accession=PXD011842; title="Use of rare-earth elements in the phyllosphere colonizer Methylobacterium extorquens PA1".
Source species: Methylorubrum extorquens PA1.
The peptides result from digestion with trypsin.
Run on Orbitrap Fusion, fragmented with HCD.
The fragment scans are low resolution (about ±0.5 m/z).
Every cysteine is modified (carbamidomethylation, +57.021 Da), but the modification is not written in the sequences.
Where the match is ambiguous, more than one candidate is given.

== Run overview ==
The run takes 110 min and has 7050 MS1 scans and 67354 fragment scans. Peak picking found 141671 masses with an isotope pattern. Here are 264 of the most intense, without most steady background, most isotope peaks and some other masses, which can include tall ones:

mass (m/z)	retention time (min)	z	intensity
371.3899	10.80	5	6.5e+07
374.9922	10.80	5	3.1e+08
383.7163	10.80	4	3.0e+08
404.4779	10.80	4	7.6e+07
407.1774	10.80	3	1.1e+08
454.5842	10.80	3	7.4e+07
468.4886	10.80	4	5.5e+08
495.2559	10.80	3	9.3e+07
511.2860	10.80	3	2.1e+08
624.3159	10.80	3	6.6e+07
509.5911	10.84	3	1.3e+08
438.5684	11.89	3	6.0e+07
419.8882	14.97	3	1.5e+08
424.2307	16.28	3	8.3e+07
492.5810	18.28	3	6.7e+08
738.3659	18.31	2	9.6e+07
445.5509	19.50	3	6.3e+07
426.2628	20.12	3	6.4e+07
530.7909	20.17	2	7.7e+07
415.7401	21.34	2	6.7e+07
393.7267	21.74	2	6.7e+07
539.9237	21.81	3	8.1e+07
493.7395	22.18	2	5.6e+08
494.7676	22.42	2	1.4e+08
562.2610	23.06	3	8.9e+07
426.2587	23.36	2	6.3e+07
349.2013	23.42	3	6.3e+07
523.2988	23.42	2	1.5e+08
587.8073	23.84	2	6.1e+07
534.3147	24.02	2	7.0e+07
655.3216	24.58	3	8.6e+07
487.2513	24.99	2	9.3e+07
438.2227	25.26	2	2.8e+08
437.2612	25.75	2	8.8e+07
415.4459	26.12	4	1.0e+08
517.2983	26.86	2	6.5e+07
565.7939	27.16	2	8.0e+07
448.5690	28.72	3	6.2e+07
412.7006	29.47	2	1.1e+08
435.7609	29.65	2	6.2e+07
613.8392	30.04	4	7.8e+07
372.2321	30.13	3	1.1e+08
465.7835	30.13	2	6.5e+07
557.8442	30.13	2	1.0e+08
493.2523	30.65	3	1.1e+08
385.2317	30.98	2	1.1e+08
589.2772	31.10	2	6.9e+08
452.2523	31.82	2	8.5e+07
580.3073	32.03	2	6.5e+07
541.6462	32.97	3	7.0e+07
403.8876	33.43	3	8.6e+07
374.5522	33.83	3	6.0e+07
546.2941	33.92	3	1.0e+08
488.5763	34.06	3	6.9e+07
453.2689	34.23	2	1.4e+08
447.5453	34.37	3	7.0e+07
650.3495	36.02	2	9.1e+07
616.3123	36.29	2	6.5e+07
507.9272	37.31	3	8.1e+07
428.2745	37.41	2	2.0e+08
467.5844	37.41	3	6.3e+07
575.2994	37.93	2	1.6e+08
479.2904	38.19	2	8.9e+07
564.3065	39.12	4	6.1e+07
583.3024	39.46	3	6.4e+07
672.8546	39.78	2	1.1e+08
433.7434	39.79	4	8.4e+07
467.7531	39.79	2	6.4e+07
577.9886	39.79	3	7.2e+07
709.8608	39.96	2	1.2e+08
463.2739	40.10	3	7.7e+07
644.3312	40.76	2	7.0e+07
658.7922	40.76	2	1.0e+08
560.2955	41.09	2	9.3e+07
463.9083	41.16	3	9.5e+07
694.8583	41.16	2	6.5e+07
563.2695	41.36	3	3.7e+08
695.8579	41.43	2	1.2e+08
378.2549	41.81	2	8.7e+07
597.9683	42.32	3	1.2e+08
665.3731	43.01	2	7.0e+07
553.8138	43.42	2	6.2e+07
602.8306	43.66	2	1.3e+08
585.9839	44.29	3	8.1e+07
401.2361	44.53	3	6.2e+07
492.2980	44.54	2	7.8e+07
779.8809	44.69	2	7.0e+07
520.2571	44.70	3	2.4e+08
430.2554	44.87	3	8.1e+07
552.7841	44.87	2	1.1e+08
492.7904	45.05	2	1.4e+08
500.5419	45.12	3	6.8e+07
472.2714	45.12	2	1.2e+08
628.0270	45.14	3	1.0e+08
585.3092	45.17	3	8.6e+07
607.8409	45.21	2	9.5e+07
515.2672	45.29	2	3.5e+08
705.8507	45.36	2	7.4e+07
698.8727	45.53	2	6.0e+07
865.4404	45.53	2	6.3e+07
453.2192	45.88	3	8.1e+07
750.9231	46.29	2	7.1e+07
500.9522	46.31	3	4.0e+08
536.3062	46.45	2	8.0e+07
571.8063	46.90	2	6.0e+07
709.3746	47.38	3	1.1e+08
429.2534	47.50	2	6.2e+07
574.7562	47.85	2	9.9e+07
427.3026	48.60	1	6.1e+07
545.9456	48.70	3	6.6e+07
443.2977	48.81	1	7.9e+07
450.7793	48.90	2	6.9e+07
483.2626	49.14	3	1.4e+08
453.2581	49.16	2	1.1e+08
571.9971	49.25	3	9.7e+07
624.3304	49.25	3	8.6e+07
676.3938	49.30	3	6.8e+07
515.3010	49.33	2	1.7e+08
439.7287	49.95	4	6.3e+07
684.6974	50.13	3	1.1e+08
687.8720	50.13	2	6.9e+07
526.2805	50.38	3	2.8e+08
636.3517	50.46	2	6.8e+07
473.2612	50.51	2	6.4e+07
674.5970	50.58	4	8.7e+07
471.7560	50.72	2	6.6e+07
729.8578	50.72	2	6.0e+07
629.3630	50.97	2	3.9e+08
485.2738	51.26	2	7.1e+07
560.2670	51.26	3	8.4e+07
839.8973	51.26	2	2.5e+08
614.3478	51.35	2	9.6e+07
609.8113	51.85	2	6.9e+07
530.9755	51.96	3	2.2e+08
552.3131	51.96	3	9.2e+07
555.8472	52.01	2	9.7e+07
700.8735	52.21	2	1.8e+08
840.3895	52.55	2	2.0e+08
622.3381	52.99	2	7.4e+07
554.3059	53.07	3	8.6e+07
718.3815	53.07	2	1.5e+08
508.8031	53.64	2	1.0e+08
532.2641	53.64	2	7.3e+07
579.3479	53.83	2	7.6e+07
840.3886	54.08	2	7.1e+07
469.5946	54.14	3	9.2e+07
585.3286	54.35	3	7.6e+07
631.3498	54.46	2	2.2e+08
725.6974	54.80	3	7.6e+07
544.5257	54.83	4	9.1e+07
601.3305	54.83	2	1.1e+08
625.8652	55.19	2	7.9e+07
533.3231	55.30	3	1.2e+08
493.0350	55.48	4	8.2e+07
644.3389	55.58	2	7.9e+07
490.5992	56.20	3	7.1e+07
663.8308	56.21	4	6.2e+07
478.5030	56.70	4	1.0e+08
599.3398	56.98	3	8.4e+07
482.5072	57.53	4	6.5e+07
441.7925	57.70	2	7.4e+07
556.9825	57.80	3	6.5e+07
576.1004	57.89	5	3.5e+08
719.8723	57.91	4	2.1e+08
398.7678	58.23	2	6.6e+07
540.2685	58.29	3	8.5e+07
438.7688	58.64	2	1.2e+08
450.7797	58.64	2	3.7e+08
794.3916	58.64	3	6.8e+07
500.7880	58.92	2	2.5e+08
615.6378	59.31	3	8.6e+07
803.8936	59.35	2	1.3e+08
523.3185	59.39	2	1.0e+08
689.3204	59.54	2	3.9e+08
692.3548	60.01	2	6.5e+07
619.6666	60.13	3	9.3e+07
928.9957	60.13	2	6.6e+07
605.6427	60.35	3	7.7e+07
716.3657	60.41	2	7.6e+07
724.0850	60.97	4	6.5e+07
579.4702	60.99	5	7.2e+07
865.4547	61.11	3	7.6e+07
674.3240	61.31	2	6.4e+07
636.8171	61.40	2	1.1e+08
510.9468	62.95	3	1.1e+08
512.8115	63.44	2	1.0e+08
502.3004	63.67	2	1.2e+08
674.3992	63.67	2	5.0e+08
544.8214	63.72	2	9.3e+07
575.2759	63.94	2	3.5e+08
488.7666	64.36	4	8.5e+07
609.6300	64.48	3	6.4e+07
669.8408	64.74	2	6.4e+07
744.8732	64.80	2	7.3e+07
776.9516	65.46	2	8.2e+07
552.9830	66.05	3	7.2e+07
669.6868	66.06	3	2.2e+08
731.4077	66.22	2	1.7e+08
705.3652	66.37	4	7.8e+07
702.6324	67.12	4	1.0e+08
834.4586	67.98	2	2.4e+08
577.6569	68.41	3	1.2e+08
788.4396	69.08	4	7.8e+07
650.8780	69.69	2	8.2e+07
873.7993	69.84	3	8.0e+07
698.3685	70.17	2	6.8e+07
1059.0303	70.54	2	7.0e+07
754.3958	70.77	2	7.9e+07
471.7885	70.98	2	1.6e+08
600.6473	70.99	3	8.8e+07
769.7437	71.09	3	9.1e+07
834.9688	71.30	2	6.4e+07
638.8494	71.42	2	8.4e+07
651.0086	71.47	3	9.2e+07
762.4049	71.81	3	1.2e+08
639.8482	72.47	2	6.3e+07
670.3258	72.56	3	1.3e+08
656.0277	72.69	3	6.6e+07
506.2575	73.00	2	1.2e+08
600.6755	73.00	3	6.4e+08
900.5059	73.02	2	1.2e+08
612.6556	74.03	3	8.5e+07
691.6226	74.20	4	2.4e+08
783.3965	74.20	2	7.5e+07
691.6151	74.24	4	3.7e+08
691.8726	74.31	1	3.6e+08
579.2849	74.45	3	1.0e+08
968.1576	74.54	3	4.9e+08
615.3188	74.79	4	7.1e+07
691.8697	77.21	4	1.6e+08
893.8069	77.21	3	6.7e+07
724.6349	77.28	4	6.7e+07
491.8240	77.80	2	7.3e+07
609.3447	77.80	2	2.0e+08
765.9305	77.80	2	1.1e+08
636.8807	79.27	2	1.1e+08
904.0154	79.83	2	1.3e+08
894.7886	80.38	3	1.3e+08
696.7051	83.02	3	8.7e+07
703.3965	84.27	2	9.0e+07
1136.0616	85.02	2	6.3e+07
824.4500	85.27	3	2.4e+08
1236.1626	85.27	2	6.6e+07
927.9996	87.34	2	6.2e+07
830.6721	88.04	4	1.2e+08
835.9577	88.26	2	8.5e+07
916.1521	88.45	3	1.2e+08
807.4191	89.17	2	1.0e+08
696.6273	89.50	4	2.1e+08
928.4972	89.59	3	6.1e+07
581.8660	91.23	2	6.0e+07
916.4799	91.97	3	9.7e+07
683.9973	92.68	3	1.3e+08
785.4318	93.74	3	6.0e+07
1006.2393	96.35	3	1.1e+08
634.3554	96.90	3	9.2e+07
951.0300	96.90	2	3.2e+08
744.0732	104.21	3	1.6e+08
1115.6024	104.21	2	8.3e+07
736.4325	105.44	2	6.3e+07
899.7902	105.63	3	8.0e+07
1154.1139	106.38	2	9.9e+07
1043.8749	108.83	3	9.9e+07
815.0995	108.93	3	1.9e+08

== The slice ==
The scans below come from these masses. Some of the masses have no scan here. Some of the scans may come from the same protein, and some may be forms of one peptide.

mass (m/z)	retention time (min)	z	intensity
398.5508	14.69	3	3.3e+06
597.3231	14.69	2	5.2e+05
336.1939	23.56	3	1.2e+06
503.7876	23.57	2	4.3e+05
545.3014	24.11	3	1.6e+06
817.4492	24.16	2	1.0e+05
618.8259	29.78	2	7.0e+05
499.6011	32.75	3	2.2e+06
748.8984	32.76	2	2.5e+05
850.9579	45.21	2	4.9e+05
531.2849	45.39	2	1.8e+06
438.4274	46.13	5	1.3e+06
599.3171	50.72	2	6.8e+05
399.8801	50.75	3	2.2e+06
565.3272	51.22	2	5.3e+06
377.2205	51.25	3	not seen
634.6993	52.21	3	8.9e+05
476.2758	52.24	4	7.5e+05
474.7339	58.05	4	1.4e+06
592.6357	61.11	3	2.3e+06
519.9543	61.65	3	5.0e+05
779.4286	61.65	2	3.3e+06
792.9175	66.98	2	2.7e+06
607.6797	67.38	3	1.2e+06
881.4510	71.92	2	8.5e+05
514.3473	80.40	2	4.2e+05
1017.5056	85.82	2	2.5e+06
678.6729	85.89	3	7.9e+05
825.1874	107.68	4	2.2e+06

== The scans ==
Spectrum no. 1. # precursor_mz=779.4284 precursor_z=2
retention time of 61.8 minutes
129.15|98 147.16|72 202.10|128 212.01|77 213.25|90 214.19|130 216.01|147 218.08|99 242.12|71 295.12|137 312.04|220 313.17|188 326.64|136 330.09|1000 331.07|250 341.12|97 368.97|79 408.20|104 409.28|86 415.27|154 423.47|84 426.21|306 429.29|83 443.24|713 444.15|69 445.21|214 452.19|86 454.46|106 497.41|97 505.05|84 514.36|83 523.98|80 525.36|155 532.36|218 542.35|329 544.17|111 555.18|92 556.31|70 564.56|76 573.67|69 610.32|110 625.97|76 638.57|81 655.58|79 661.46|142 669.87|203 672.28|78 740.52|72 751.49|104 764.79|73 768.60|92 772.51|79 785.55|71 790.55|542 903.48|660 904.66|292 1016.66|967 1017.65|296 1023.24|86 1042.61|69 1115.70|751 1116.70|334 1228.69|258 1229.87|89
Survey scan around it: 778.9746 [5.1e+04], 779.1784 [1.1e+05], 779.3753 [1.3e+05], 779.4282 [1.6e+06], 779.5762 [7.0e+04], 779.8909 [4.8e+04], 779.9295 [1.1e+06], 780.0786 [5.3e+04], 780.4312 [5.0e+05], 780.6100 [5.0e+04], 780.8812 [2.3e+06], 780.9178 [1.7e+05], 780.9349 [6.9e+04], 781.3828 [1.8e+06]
Sequences that fit:
- NSQIVLIEESNLAK, probability 0.99
Protein: Methylmalonyl-CoA mutase subunit beta (KEC54_13405, A0AAX3WNP2, Methylorubrum extorquens)
Annotation:
* 129.15 = y1-H2O
* 147.16 = y1
* 202.10 = b2
* 218.08 = y2
* 312.04 = b3-H2O
* 330.09 = b3
* 415.27 = a4
* 426.21 = b4-NH3
* 443.24 = b4
* 444.15 = b4 13C
* 445.21 = y4
* 452.19 = y8++
* 514.36 = a5 or y5-H2O
* 525.36 = b5-NH3
* 532.36 = y5
* 542.35 = b5
* 638.57 = b6-NH3
* 655.58 = b6
* 661.46 = y6
* 740.52 = a7
* 751.49 = b7-NH3
* 768.60 = b7
* 772.51 = y7-H2O
* 790.55 = y7
* 903.48 = y8
* 904.66 = y8 13C
* 1016.66 = y9
* 1017.65 = y9 13C
* 1115.70 = y10
* 1116.70 = y10 13C
* 1228.69 = y11
* 1229.87 = y11 13C

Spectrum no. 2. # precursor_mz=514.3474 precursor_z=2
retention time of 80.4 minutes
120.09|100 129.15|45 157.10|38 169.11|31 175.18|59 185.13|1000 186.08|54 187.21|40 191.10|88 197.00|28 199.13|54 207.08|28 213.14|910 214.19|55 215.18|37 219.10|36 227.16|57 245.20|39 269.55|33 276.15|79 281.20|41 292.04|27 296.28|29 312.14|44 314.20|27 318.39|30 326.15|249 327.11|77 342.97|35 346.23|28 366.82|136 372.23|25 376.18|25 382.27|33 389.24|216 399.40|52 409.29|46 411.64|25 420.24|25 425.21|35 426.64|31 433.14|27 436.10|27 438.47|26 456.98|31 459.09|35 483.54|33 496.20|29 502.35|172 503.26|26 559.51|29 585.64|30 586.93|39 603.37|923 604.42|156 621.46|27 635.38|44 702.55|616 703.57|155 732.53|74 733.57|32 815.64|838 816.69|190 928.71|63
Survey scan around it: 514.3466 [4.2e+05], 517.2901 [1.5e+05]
Sequences that fit:
- VLLVTLLTR, probability 0.99
Protein: Molybdopterin molybdenumtransferase (KEC54_15935, A0AAX3W9Y3, Methylorubrum extorquens)
Annotation:
* 157.10 = y1-H2O
* 175.18 = y1
* 185.13 = a2
* 213.14 = b2
* 276.15 = y2
* 326.15 = b3
* 372.23 = y3-NH3
* 389.24 = y3
* 502.35 = y4
* 503.26 = y4 13C
* 603.37 = y5
* 604.42 = y5 13C
* 621.46 = b6-H2O
* 702.55 = y6
* 703.57 = y6 13C
* 815.64 = y7
* 816.69 = y7 13C
* 928.71 = y8

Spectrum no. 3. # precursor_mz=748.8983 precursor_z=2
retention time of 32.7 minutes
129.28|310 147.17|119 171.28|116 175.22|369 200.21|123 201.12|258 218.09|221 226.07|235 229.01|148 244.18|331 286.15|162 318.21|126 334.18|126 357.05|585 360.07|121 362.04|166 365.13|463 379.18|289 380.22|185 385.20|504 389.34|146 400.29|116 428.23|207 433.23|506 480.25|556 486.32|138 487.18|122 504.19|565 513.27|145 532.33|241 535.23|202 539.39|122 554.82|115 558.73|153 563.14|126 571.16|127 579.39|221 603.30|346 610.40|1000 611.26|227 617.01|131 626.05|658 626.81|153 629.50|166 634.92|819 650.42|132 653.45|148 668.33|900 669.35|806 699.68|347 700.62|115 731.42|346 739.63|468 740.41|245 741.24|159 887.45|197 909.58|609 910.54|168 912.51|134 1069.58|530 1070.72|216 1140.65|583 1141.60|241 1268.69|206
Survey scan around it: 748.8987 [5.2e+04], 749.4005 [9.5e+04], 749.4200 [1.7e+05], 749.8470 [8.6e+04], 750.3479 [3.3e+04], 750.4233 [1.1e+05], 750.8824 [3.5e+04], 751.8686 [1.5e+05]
Sequences that fit:
- VEQACGLEPKPLR, probability 0.99
Protein: Methylmalonyl-CoA mutase subunit beta (KEC54_13405, A0AAX3WNP2, Methylorubrum extorquens)
Annotation:
* 175.22 = y1
* 201.12 = a2
* 229.01 = b2
* 357.05 = b3
* 385.20 = y3
* 400.29 = a4
* 428.23 = b4
* 513.27 = y4
* 535.23 = y9++
* 571.16 = b5-NH3 or y10++
* 610.40 = y5
* 611.26 = y5 13C
* 634.92 = y11++
* 699.68 = y12++
* 887.45 = b8
* 909.58 = y8
* 910.54 = y8 13C
* 1069.58 = y9
* 1070.72 = y9 13C
* 1140.65 = y10
* 1141.60 = y10 13C
* 1268.69 = y11

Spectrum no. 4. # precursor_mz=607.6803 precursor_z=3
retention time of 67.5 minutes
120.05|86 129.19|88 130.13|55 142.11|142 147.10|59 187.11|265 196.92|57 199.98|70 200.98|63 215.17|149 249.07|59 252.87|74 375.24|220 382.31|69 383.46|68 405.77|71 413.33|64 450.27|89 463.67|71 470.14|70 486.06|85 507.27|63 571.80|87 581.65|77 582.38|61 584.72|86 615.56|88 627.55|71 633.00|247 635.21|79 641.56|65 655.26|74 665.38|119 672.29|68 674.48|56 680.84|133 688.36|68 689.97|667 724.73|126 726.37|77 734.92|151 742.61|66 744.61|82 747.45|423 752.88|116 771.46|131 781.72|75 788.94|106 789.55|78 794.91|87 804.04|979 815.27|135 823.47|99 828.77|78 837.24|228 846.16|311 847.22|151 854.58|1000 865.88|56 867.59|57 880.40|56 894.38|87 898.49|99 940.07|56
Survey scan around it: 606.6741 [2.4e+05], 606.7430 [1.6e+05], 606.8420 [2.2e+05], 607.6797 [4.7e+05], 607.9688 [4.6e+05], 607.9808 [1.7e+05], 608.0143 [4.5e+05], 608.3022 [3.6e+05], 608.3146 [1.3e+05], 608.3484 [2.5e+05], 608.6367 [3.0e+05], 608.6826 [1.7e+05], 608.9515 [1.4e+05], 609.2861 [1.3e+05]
Sequences that fit:
- ITIDNPLRPLTPDVTR, probability 0.99
Protein: Uncharacterized protein (KEC54_26035, A0AAX3WGE8, Methylorubrum extorquens)
Annotation:
* 187.11 = a2
* 215.17 = b2
* 375.24 = y3
* 584.72 = y10++
* 633.00 = y11++
* 688.36 = y6
* 689.97 = y12++
* 747.45 = y13++
* 794.91 = y14-H2O++
* 804.04 = y14++
* 854.58 = y15++
* 898.49 = y8

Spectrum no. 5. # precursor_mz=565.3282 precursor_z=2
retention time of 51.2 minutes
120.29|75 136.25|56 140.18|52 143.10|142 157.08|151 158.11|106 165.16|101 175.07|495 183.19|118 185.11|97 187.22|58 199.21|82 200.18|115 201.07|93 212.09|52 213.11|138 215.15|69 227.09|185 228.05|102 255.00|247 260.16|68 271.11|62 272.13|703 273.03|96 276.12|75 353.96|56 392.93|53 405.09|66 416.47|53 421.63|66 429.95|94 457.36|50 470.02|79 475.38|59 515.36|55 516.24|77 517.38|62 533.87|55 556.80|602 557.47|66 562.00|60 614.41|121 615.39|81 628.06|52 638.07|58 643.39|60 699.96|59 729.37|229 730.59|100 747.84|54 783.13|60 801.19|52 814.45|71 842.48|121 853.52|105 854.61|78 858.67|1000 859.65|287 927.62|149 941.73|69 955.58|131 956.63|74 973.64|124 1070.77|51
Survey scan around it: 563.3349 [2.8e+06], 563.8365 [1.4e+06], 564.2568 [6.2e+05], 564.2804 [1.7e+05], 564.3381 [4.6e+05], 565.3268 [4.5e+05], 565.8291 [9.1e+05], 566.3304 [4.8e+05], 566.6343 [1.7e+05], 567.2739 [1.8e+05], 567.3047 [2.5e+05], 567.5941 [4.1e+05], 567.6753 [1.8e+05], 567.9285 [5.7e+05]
Sequences that fit:
- RDPFVNILR, probability 0.99
Protein: Methylmalonyl-CoA mutase subunit beta (KEC54_13405, A0AAX3WNP2, Methylorubrum extorquens)
Annotation:
* 157.08 = y1-H2O
* 175.07 = y1
* 255.00 = b2-NH3
* 271.11 = y2-NH3
* 272.13 = b2
* 429.95 = y7++
* 515.36 = y4
* 516.24 = b4
* 556.80 = prec-H2O++
* 614.41 = y5
* 729.37 = b6
* 814.45 = a7
* 842.48 = b7
* 858.67 = y7
* 859.65 = y7 13C
* 955.58 = b8
* 973.64 = y8

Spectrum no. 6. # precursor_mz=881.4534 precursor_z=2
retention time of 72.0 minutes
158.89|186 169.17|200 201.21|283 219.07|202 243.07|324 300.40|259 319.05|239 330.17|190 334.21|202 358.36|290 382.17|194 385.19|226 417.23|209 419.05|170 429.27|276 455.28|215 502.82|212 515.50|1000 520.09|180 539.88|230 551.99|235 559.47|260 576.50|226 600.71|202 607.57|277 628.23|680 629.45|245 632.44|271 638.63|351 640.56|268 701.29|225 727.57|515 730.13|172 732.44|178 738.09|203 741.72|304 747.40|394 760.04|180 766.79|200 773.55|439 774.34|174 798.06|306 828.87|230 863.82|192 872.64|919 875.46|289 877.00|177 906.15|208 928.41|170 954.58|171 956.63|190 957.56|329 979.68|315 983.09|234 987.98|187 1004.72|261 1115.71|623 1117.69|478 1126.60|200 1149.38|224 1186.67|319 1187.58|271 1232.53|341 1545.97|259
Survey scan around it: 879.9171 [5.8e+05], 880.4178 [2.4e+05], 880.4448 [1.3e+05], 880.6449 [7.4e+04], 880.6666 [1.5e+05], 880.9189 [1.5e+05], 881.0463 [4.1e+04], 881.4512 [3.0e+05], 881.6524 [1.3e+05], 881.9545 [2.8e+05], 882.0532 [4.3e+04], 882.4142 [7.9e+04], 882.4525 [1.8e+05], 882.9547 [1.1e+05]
Sequences that fit:
- FADLEAGTETVLPVSGR, probability 0.99
Protein: Molybdopterin molybdenumtransferase (KEC54_15935, A0AAX3W9Y3, Methylorubrum extorquens)
Annotation:
* 201.21 = b2-H2O
* 219.07 = b2
* 319.05 = y3
* 334.21 = b3
* 429.27 = b4-H2O
* 515.50 = y5
* 576.50 = b5
* 628.23 = y6
* 727.57 = y7
* 872.64 = prec-H2O++
* 957.56 = y9
* 1115.71 = y11
* 1186.67 = y12
* 1187.58 = y12 13C

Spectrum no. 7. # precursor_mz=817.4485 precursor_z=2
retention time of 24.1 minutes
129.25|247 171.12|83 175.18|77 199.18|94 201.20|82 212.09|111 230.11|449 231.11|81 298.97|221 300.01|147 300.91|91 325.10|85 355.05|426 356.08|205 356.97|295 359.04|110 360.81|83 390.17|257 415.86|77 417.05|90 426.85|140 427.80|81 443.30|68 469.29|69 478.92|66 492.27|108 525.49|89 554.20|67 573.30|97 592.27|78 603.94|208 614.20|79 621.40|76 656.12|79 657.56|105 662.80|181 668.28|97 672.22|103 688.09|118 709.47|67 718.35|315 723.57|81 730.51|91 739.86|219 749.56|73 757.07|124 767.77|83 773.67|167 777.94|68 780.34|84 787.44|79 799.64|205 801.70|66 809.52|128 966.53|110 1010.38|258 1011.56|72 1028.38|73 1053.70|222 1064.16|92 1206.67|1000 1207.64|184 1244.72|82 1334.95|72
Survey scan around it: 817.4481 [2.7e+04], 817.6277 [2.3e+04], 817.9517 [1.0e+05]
Sequences that fit:
- VVTKPVKEFTDSAGR, probability 0.99
Protein: NYN domain-containing protein (BK022_10455, A0A1S1P6F0, Methylorubrum extorquens)
Annotation:
* 171.12 = a2
* 175.18 = y1
* 199.18 = b2
* 390.17 = y4
* 525.49 = b5
* 603.94 = y11++
* 709.47 = y13-H2O++
* 718.35 = y13++
* 730.51 = b14++
* 767.77 = y14++
* 1010.38 = y9
* 1028.38 = b9
* 1206.67 = y11
* 1207.64 = y11 13C
* 1244.72 = b11

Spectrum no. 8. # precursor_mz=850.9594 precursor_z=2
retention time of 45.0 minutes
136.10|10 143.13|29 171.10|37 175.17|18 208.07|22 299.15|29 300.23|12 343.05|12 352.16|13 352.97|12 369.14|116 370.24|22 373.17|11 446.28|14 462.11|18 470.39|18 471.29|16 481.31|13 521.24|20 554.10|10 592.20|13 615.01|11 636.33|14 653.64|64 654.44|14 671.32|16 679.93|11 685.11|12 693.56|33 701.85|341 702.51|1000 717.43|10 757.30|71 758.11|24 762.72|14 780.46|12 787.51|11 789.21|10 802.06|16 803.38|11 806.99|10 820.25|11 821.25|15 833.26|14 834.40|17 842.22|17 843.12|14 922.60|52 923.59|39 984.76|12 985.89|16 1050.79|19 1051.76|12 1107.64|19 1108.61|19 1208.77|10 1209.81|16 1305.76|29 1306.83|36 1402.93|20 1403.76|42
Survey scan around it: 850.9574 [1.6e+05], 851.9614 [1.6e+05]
Sequences that fit:
- AVQPPTGGAPQNLTPPR, probability 0.99
Protein: Uncharacterized protein (KEC54_26035, A0AAX3WGE8, Methylorubrum extorquens)
Annotation:
* 143.13 = a2
* 171.10 = b2
* 299.15 = b3
* 369.14 = y3
* 370.24 = y3 13C
* 653.64 = y13++
* 701.85 = y14++
* 922.60 = y8
* 923.59 = y8 13C
* 1305.76 = y13
* 1402.93 = y14

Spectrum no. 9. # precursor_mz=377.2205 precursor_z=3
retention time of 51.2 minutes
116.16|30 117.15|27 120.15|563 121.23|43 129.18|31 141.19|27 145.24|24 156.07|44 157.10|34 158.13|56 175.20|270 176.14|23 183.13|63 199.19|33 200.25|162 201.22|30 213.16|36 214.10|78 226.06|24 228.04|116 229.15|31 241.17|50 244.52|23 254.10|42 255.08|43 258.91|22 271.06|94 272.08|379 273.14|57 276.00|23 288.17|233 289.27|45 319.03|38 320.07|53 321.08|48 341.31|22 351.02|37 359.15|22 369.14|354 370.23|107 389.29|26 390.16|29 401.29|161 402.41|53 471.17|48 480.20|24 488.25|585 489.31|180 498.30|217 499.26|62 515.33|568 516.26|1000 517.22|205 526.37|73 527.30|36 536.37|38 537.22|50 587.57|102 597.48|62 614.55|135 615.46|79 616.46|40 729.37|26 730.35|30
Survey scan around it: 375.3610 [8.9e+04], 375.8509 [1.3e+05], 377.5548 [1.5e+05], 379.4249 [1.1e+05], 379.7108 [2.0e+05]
The same neutral mass as scan 5, at another charge and at about the same time. Shared peaks include scan 5's b2, b4, b6, y1 and y4.
Sequences that fit:
- RDPFVNILR, probability 0.99
Protein: Methylmalonyl-CoA mutase subunit beta (KEC54_13405, A0AAX3WNP2, Methylorubrum extorquens)
Annotation:
* 120.15 = immonium F
* 158.13 = y1-NH3
* 175.20 = y1
* 254.10 = b2-H2O
* 255.08 = b2-NH3
* 272.08 = b2
* 288.17 = y2
* 369.14 = b3
* 370.23 = b3 13C
* 401.29 = y3
* 402.41 = y3 13C
* 498.30 = y4-NH3 or b4-H2O
* 515.33 = y4
* 516.26 = b4
* 517.22 = b4 13C
* 729.37 = b6

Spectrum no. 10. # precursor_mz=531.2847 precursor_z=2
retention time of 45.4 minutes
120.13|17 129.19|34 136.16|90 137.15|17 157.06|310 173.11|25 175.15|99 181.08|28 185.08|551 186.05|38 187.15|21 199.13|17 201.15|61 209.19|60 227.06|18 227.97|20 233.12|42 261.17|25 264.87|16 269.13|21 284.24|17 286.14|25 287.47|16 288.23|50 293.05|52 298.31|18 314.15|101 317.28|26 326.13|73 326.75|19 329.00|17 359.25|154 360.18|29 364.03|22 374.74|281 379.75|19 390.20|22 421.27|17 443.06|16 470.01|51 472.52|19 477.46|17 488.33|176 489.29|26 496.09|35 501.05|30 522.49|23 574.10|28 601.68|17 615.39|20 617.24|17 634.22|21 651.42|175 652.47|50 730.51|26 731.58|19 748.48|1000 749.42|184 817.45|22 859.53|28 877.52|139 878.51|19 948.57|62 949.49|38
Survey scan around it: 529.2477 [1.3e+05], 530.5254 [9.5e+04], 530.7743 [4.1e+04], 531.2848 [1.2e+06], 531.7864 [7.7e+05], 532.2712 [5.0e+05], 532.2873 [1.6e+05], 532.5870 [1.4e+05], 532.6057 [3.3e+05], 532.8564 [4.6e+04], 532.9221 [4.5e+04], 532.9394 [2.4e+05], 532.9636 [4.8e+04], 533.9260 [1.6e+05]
Sequences that fit:
- LAEPYEALR, probability 0.99
Protein: Methylmalonyl-CoA mutase subunit beta (KEC54_13405, A0AAX3WNP2, Methylorubrum extorquens)
Annotation:
* 136.16 = immonium Y
* 157.06 = a2 or y1-H2O
* 175.15 = y1
* 185.08 = b2
* 286.14 = a3
* 288.23 = y2
* 314.15 = b3
* 359.25 = y3
* 360.18 = y3 13C
* 374.74 = y6++
* 488.33 = y4
* 489.29 = y4 13C
* 522.49 = prec-H2O++
* 651.42 = y5
* 652.47 = y5 13C
* 730.51 = y6-H2O
* 748.48 = y6
* 749.42 = y6 13C
* 877.52 = y7
* 878.51 = y7 13C
* 948.57 = y8
* 949.49 = y8 13C

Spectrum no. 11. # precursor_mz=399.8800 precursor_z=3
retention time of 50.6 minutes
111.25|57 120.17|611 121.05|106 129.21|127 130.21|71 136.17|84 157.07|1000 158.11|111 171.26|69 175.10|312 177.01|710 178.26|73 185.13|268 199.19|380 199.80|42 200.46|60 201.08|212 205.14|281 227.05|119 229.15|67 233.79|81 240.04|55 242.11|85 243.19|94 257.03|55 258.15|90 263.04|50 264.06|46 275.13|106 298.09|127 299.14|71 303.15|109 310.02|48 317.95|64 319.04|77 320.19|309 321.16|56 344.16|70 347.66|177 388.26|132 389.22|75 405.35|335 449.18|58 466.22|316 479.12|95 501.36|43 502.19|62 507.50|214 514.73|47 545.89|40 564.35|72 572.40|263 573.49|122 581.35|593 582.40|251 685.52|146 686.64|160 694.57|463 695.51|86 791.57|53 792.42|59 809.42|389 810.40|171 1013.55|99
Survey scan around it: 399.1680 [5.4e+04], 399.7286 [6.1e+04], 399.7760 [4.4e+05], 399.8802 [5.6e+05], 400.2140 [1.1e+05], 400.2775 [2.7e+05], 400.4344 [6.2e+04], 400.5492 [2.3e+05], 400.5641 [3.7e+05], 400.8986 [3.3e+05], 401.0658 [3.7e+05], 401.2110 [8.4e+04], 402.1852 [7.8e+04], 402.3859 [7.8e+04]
Sequences that fit:
- ALGFDIDYKR, probability 0.99
Protein: NYN domain-containing protein (BK022_10455, A0A1S1P6F0, Methylorubrum extorquens)
Annotation:
* 120.17 = immonium F
* 136.17 = immonium Y
* 157.07 = y1-H2O or a2
* 175.10 = y1
* 185.13 = b2
* 233.79 = y3++
* 242.11 = b3
* 303.15 = y2
* 347.66 = y5++
* 389.22 = b4
* 405.35 = y6++
* 449.18 = y3-NH3
* 466.22 = y3
* 479.12 = y7++
* 507.50 = y8++
* 581.35 = y4
* 582.40 = y4 13C
* 694.57 = y5
* 695.51 = y5 13C
* 792.42 = y6-NH3
* 809.42 = y6
* 810.40 = y6 13C
* 1013.55 = y8

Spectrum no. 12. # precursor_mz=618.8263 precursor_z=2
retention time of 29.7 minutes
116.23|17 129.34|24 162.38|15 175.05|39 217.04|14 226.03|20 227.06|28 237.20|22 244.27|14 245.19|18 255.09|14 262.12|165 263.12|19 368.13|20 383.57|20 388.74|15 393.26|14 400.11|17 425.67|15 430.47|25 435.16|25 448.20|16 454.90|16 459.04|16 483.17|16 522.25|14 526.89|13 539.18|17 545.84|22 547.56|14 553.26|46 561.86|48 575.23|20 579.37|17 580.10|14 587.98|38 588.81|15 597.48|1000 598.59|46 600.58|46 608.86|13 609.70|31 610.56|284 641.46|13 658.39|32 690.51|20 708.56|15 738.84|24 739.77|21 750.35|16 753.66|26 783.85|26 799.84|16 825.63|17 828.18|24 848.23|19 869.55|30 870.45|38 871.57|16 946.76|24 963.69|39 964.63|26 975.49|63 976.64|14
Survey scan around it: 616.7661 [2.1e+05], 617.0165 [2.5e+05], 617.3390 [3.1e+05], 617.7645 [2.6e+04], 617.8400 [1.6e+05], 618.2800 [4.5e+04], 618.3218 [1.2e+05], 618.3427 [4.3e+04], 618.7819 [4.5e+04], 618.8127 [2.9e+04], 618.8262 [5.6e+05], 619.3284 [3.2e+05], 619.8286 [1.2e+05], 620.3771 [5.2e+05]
Sequences that fit:
- [Carbamyl]-APRPNPGLESR, probability 0.80
Protein: NYN domain-containing protein (BK022_10455, A0A1S1P6F0, Methylorubrum extorquens), if the peptide is right
Annotation:
* 175.05 = y1
* 262.12 = y2
* 435.16 = y8++
* 561.86 = y10++
* 869.55 = y8
* 975.49 = b9
* 976.64 = b9 13C

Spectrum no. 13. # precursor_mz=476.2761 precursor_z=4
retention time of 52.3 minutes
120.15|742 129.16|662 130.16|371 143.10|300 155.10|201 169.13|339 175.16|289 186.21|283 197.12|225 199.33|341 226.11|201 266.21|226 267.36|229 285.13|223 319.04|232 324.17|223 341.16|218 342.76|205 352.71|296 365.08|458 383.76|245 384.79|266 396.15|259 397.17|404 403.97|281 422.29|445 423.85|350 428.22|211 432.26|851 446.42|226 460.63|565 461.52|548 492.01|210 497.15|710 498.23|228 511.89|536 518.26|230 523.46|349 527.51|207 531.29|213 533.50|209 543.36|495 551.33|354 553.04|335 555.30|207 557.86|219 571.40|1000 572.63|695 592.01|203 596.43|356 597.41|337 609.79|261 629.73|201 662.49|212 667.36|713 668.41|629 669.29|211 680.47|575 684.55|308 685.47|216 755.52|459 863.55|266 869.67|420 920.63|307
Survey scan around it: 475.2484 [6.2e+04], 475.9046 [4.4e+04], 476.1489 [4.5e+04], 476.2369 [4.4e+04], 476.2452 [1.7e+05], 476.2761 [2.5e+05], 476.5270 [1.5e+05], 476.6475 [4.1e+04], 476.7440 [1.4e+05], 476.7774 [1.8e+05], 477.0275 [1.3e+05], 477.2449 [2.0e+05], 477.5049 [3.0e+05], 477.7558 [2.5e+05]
Sequences that fit:
- RPAVFLANLGPVAVHNAR, probability 0.99
Protein: Methylmalonyl-CoA mutase subunit beta (KEC54_13405, A0AAX3WNP2, Methylorubrum extorquens)
Annotation:
* 120.15 = immonium F
* 129.16 = a1
* 175.16 = y1
* 226.11 = a2
* 342.76 = b6++
* 460.63 = y9++
* 492.01 = b9++
* 497.15 = y4
* 498.23 = y4 13C
* 571.40 = b5
* 596.43 = y5
* 667.36 = y6
* 684.55 = b6
* 755.52 = b7
* 863.55 = y8
* 869.67 = b8
* 920.63 = y9

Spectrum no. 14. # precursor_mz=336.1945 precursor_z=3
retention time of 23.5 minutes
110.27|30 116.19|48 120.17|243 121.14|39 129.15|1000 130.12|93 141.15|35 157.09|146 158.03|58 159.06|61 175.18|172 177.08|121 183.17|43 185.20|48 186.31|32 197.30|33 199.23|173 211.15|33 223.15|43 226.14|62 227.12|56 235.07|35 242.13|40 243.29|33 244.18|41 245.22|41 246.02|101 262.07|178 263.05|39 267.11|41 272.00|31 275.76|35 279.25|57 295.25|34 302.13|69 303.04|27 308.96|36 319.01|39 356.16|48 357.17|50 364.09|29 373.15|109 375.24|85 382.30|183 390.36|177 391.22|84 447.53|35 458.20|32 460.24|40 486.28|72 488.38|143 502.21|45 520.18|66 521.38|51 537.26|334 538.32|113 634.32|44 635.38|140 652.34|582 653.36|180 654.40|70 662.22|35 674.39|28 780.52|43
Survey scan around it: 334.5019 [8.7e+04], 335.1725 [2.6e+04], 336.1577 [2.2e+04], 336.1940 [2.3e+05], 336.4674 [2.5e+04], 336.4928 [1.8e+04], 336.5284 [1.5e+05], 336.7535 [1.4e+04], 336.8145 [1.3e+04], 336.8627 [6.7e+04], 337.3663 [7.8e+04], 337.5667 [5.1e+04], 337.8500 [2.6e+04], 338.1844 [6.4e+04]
Sequences that fit:
- LLKDFQSR, probability 0.99
Protein: NYN domain-containing protein (BK022_10455, A0A1S1P6F0, Methylorubrum extorquens)
Annotation:
* 120.17 = immonium F
* 157.09 = y1-H2O
* 175.18 = y1
* 199.23 = a2
* 244.18 = y2-H2O
* 262.07 = y2
* 373.15 = b6++ or y3-NH3
* 390.36 = y3
* 537.26 = y4
* 538.32 = y4 13C
* 652.34 = y5
* 653.36 = y5 13C
* 780.52 = y6

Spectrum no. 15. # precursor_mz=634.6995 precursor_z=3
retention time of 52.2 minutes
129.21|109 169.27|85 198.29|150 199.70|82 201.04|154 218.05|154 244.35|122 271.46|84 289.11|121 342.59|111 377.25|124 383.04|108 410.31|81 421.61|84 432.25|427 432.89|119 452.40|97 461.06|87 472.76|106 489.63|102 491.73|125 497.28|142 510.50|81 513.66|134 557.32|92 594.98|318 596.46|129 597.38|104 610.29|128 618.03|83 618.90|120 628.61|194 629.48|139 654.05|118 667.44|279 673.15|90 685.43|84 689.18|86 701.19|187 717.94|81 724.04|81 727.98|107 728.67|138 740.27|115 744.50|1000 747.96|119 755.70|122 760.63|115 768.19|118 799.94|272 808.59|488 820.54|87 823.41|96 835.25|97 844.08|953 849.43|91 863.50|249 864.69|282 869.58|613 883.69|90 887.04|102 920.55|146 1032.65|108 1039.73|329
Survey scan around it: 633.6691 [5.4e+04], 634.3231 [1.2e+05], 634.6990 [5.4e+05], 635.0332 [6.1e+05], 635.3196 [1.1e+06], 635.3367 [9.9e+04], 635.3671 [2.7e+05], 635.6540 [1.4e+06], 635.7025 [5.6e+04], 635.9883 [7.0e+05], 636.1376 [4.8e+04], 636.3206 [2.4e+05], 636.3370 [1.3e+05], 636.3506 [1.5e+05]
Same neutral mass as scan 13, in a different charge state and at about the same time. The peaks in common include scan 13's b8, y4, y5, y6, y8, y9 and y9++.
Sequences that fit:
- RPAVFLANLGPVAVHNAR, probability 0.99
Protein: Methylmalonyl-CoA mutase subunit beta (KEC54_13405, A0AAX3WNP2, Methylorubrum extorquens)
Annotation:
* 129.21 = a1
* 432.25 = y8++
* 461.06 = y9++
* 497.28 = y4
* 596.46 = y5
* 654.05 = b13++
* 667.44 = y6
* 740.27 = y14++
* 863.50 = y8
* 864.69 = b17++
* 869.58 = b8
* 920.55 = y9
* 1039.73 = b10

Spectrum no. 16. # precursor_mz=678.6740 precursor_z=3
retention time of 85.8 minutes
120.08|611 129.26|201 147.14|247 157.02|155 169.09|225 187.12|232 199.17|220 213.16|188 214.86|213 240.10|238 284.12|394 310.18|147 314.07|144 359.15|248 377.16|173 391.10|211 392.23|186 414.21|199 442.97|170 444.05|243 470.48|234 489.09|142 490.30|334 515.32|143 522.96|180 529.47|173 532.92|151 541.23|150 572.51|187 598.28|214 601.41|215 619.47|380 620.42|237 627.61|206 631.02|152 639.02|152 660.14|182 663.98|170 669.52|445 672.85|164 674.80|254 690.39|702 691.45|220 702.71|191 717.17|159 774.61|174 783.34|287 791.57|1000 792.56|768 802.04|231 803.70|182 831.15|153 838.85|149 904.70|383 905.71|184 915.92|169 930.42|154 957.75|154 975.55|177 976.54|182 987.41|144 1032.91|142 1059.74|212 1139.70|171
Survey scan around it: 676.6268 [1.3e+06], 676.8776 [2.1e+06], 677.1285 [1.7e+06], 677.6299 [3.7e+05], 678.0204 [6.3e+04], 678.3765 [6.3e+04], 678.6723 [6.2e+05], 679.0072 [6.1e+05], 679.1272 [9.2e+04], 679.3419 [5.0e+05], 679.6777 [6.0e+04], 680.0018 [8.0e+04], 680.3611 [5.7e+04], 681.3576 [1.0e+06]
Sequences that fit:
- VSDPAAGAGGFEALTAELTEK, probability 0.99
Protein: Methylmalonyl-CoA mutase subunit beta (KEC54_13405, A0AAX3WNP2, Methylorubrum extorquens)
Annotation:
* 120.08 = immonium F
* 147.14 = y1
* 169.09 = b2-H2O
* 187.12 = b2
* 284.12 = b3-H2O
* 310.18 = y5++
* 377.16 = y3
* 490.30 = y4
* 541.23 = b6
* 598.28 = b7
* 619.47 = y5
* 663.98 = b15-H2O++
* 669.52 = b8
* 690.39 = y6
* 691.45 = y6 13C
* 783.34 = b10
* 791.57 = y7
* 904.70 = y8
* 905.71 = y8 13C
* 930.42 = b11
* 975.55 = y9

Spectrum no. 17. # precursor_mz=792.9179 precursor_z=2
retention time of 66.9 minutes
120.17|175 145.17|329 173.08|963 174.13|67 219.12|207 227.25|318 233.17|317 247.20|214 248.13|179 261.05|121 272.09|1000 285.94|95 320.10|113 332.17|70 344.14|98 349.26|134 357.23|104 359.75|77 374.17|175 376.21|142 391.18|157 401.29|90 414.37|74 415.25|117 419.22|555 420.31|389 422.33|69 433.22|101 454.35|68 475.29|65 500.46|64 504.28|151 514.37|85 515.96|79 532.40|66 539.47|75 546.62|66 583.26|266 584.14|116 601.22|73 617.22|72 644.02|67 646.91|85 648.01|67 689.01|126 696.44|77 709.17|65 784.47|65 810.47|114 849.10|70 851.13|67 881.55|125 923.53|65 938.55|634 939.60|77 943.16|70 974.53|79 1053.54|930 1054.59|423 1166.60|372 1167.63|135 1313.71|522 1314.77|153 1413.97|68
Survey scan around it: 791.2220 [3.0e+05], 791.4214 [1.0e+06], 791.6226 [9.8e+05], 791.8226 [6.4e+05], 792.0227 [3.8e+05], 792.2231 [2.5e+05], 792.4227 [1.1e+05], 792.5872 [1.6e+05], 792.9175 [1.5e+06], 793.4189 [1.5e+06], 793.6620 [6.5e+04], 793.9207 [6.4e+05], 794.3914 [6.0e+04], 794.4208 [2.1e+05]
Sequences that fit:
- TAVFIDGANLYATTK, probability 0.99
Protein: NYN domain-containing protein (BK022_10455, A0A1S1P6F0, Methylorubrum extorquens)
Annotation:
* 120.17 = immonium F
* 145.17 = a2
* 173.08 = b2
* 248.13 = y2
* 272.09 = b3
* 332.17 = y3-NH3
* 349.26 = y3
* 391.18 = a4
* 401.29 = b4-H2O
* 419.22 = b4
* 504.28 = a5
* 514.37 = b5-H2O
* 532.40 = b5
* 583.26 = y5
* 584.14 = y5 13C
* 696.44 = y6
* 810.47 = y7
* 881.55 = y8
* 938.55 = y9
* 939.60 = y9 13C
* 974.53 = a10
* 1053.54 = y10
* 1054.59 = y10 13C
* 1166.60 = y11
* 1167.63 = y11 13C
* 1313.71 = y12
* 1314.77 = y12 13C

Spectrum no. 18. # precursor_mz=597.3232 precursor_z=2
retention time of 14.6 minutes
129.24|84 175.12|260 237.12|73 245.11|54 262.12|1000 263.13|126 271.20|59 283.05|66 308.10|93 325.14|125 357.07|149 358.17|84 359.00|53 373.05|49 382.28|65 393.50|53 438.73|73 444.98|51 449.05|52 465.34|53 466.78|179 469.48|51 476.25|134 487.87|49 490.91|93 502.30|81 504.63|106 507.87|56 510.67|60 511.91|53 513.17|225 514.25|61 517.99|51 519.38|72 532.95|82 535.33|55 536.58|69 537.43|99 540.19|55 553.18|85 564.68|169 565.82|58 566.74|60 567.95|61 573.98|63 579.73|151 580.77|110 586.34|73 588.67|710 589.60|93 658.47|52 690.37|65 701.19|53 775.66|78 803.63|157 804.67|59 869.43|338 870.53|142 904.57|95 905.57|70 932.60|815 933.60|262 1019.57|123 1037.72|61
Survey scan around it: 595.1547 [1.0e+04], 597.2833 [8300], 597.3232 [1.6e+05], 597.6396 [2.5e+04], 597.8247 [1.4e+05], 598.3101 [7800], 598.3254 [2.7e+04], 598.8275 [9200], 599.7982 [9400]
Sequences that fit:
- APRPNPGLESR, probability 0.99
Protein: NYN domain-containing protein (BK022_10455, A0A1S1P6F0, Methylorubrum extorquens)
Annotation:
* 175.12 = y1
* 245.11 = y2-NH3
* 262.12 = y2
* 308.10 = b3-NH3
* 325.14 = b3
* 466.78 = b9++
* 513.17 = y9++
* 519.38 = b5-NH3
* 588.67 = prec-H2O++
* 658.47 = y6
* 690.37 = b7
* 803.63 = b8
* 804.67 = b8 13C
* 869.43 = y8
* 870.53 = y8 13C
* 932.60 = b9
* 933.60 = b9 13C
* 1019.57 = b10

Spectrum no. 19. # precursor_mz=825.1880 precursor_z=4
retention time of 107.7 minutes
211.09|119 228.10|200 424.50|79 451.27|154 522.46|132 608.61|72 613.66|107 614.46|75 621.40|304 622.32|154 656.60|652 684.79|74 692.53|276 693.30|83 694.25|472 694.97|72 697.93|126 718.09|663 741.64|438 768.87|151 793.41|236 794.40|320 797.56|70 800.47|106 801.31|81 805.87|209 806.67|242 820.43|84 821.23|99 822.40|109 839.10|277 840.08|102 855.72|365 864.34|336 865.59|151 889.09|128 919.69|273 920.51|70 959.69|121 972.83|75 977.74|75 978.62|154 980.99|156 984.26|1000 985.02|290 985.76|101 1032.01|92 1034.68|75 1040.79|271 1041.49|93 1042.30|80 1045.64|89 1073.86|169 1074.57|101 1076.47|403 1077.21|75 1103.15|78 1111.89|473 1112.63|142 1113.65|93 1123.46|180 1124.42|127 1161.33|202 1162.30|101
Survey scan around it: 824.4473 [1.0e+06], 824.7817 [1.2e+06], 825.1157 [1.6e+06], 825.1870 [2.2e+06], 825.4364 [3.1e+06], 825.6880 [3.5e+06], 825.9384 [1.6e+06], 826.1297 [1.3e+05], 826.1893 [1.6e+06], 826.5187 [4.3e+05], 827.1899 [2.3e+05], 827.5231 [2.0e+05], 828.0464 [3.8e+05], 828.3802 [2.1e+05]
Sequences that fit:
- AALADARPYHEAGASEVQELAAVLATAVAYLR, probability 0.99
Protein: Methylmalonyl-CoA mutase subunit beta (KEC54_13405, A0AAX3WNP2, Methylorubrum extorquens)
Annotation:
* 228.10 = a3
* 451.27 = y3
* 522.46 = y4
* 621.40 = y5
* 622.32 = y5 13C
* 656.60 = b19+++
* 692.53 = y6
* 694.25 = b20+++
* 697.93 = b14++
* 718.09 = b21+++
* 741.64 = b22+++ or b15++
* 793.41 = y7
* 805.87 = b16++
* 855.72 = b17++
* 864.34 = y8
* 919.69 = b18++
* 977.74 = y9
* 984.26 = b19++
* 1040.79 = b20++
* 1076.47 = y10 or b21++
* 1111.89 = b22++
* 1161.33 = b23++

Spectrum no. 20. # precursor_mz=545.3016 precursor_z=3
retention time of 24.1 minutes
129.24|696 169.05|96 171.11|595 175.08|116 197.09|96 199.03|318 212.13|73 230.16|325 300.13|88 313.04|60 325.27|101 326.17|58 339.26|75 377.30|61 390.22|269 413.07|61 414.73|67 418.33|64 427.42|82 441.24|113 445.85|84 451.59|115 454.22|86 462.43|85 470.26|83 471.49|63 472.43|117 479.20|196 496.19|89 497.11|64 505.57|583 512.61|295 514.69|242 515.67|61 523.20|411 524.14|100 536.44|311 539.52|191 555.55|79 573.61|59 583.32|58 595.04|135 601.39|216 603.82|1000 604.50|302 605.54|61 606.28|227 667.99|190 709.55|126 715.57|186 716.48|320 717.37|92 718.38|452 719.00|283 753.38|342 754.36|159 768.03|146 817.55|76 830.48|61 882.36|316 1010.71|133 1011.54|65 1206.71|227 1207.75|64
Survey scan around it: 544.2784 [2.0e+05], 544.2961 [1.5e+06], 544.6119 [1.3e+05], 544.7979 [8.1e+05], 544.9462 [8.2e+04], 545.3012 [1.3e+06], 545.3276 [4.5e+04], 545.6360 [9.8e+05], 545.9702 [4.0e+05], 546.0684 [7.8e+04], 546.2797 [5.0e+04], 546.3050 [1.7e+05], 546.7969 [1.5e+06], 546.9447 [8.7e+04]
The same neutral mass as scan 7, at another charge and at about the same time. Shared peaks include that scan's b2, y1, y4, y11, y11++, y13++ and y14++.
Sequences that fit:
- VVTKPVKEFTDSAGR, probability 0.99
Protein: NYN domain-containing protein (BK022_10455, A0A1S1P6F0, Methylorubrum extorquens)
Annotation:
* 171.11 = a2
* 175.08 = y1
* 199.03 = b2
* 300.13 = b3
* 390.22 = y4
* 441.24 = b8++
* 445.85 = y12+++
* 505.57 = y9++
* 512.61 = y14+++
* 514.69 = b9++
* 539.52 = prec-H2O+++
* 555.55 = y10++
* 595.04 = y11-H2O++
* 603.82 = y11++
* 606.28 = y6
* 667.99 = y12++
* 709.55 = y13-H2O++
* 718.38 = y13++
* 753.38 = y7
* 754.36 = y7 13C
* 768.03 = y14++
* 882.36 = y8
* 1206.71 = y11
* 1207.75 = y11 13C

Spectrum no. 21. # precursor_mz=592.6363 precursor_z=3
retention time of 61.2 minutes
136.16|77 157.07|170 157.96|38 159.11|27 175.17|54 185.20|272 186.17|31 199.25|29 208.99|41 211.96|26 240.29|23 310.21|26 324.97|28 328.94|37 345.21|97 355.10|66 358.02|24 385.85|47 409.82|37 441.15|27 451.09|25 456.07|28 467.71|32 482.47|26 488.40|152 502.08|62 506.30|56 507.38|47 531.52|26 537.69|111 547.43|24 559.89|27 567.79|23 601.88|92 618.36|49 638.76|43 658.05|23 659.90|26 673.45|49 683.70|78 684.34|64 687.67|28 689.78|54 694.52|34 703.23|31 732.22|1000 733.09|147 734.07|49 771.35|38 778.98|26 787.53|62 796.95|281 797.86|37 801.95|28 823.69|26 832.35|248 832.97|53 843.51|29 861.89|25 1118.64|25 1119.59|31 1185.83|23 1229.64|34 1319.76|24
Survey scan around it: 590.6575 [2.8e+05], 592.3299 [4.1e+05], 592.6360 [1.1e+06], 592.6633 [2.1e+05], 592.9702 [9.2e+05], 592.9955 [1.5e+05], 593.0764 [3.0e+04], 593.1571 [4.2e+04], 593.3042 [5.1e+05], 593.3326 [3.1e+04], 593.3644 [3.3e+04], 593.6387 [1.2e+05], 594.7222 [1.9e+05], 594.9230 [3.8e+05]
Against scan 10, the neutral mass is about 714.33 Da heavier. Recurring here: that scan's b2 and y1. Moved by the same mass, divided by the ion's charge: scan 10's y6++ to 732.22 (y13++ here).
Sequences that fit:
- LAEPYEALRDASDAVR, probability 0.99
Protein: Methylmalonyl-CoA mutase subunit beta (KEC54_13405, A0AAX3WNP2, Methylorubrum extorquens)
Annotation:
* 136.16 = immonium Y
* 157.07 = a2 or y1-H2O
* 175.17 = y1
* 185.20 = b2
* 345.21 = y3
* 488.40 = y13+++
* 537.69 = y10++
* 547.43 = y5
* 601.88 = y11++
* 618.36 = y6
* 732.22 = y13++
* 832.35 = y15++
* 1229.64 = b11

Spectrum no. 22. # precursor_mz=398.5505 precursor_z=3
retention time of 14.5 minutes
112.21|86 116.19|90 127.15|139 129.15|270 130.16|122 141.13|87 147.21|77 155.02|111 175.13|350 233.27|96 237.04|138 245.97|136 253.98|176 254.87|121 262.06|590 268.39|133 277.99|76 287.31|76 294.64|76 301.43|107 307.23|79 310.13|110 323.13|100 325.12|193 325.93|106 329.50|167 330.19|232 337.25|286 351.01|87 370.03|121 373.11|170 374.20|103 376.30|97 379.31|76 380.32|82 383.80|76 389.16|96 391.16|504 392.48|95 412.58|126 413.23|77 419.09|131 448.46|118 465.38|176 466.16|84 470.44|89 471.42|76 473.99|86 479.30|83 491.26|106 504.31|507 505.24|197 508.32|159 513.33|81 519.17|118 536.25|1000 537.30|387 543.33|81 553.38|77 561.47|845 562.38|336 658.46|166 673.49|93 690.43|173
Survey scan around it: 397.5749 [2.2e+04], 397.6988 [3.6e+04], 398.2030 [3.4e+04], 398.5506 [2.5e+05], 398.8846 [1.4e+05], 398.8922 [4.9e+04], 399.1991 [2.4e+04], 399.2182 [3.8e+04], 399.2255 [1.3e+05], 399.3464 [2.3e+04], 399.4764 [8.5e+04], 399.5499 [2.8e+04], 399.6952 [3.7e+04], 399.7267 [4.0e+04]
The same neutral mass as scan 18, at another charge and at about the same time. Shared peaks include that scan's b3, b7, y1, y2, y6 and y9++.
Sequences that fit:
- APRPNPGLESR, probability 0.99
Protein: NYN domain-containing protein (BK022_10455, A0A1S1P6F0, Methylorubrum extorquens)
Annotation:
* 141.13 = a2
* 175.13 = y1
* 262.06 = y2
* 307.23 = b3-H2O
* 325.12 = b3
* 391.16 = y3
* 504.31 = y4
* 505.24 = y4 13C
* 513.33 = y9++
* 536.25 = b5
* 537.30 = b5 13C
* 561.47 = y5
* 562.38 = y5 13C
* 658.46 = y6
* 690.43 = b7

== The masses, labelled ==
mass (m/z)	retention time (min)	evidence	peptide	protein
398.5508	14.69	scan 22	APRPNPGLESR	NYN domain-containing protein (A0A1S1P6F0)
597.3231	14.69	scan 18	APRPNPGLESR	NYN domain-containing protein (A0A1S1P6F0)
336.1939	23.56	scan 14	LLKDFQSR	NYN domain-containing protein (A0A1S1P6F0)
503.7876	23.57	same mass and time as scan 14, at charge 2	LLKDFQSR	NYN domain-containing protein (A0A1S1P6F0)
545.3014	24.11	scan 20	VVTKPVKEFTDSAGR	NYN domain-containing protein (A0A1S1P6F0)
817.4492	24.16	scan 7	VVTKPVKEFTDSAGR	NYN domain-containing protein (A0A1S1P6F0)
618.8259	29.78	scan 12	[Carbamyl]-APRPNPGLESR (uncertain)	NYN domain-containing protein (A0A1S1P6F0), if the peptide is right
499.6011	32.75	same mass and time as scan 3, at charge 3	VEQACGLEPKPLR	Methylmalonyl-CoA mutase subunit beta (A0AAX3WNP2)
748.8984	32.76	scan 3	VEQACGLEPKPLR	Methylmalonyl-CoA mutase subunit beta (A0AAX3WNP2)
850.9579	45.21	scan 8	AVQPPTGGAPQNLTPPR	Uncharacterized protein (A0AAX3WGE8)
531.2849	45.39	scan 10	LAEPYEALR	Methylmalonyl-CoA mutase subunit beta (A0AAX3WNP2)
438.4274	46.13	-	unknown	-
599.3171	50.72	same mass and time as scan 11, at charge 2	ALGFDIDYKR	NYN domain-containing protein (A0A1S1P6F0)
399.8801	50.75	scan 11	ALGFDIDYKR	NYN domain-containing protein (A0A1S1P6F0)
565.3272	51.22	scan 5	RDPFVNILR	Methylmalonyl-CoA mutase subunit beta (A0AAX3WNP2)
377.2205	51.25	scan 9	RDPFVNILR	Methylmalonyl-CoA mutase subunit beta (A0AAX3WNP2)
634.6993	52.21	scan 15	RPAVFLANLGPVAVHNAR	Methylmalonyl-CoA mutase subunit beta (A0AAX3WNP2)
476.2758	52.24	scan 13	RPAVFLANLGPVAVHNAR	Methylmalonyl-CoA mutase subunit beta (A0AAX3WNP2)
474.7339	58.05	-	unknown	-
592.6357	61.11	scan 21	LAEPYEALRDASDAVR	Methylmalonyl-CoA mutase subunit beta (A0AAX3WNP2)
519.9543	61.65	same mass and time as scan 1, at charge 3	NSQIVLIEESNLAK	Methylmalonyl-CoA mutase subunit beta (A0AAX3WNP2)
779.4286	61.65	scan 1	NSQIVLIEESNLAK	Methylmalonyl-CoA mutase subunit beta (A0AAX3WNP2)
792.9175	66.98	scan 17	TAVFIDGANLYATTK	NYN domain-containing protein (A0A1S1P6F0)
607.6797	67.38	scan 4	ITIDNPLRPLTPDVTR	Uncharacterized protein (A0AAX3WGE8)
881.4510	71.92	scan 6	FADLEAGTETVLPVSGR	Molybdopterin molybdenumtransferase (A0AAX3W9Y3)
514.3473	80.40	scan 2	VLLVTLLTR	Molybdopterin molybdenumtransferase (A0AAX3W9Y3)
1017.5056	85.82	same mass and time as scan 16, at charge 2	VSDPAAGAGGFEALTAELTEK	Methylmalonyl-CoA mutase subunit beta (A0AAX3WNP2)
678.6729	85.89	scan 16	VSDPAAGAGGFEALTAELTEK	Methylmalonyl-CoA mutase subunit beta (A0AAX3WNP2)
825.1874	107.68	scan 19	AALADARPYHEAGASEVQELAAVLATAVAYLR	Methylmalonyl-CoA mutase subunit beta (A0AAX3WNP2)

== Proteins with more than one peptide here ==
- Scans 1, 3, 5, 9, 10, 13, 15, 16, 19 and 21: 8 peptides of Methylmalonyl-CoA mutase subunit beta (KEC54_13405, A0AAX3WNP2, Methylorubrum extorquens). These scans cover residues 200-231, 274-286, 299-307, 345-379, 460-475 and 481-498 of its 605 residues.
- Scans 2 and 6: 2 peptides of Molybdopterin molybdenumtransferase (KEC54_15935, A0AAX3W9Y3, Methylorubrum extorquens). These scans cover residues 73-89 and 216-224 of its 416 residues.
- Scans 4 and 8: 2 peptides of Uncharacterized protein (KEC54_26035, A0AAX3WGE8, Methylorubrum extorquens). These scans cover residues 127-142 and 262-278 of its 290 residues.
- Scans 7, 11, 14, 17, 18, 20 and 22: 5 peptides of NYN domain-containing protein (BK022_10455, A0A1S1P6F0, Methylorubrum extorquens). These scans cover residues 7-39, 74-88 and 194-204 of its 218 residues. Scan 12 may belong here too.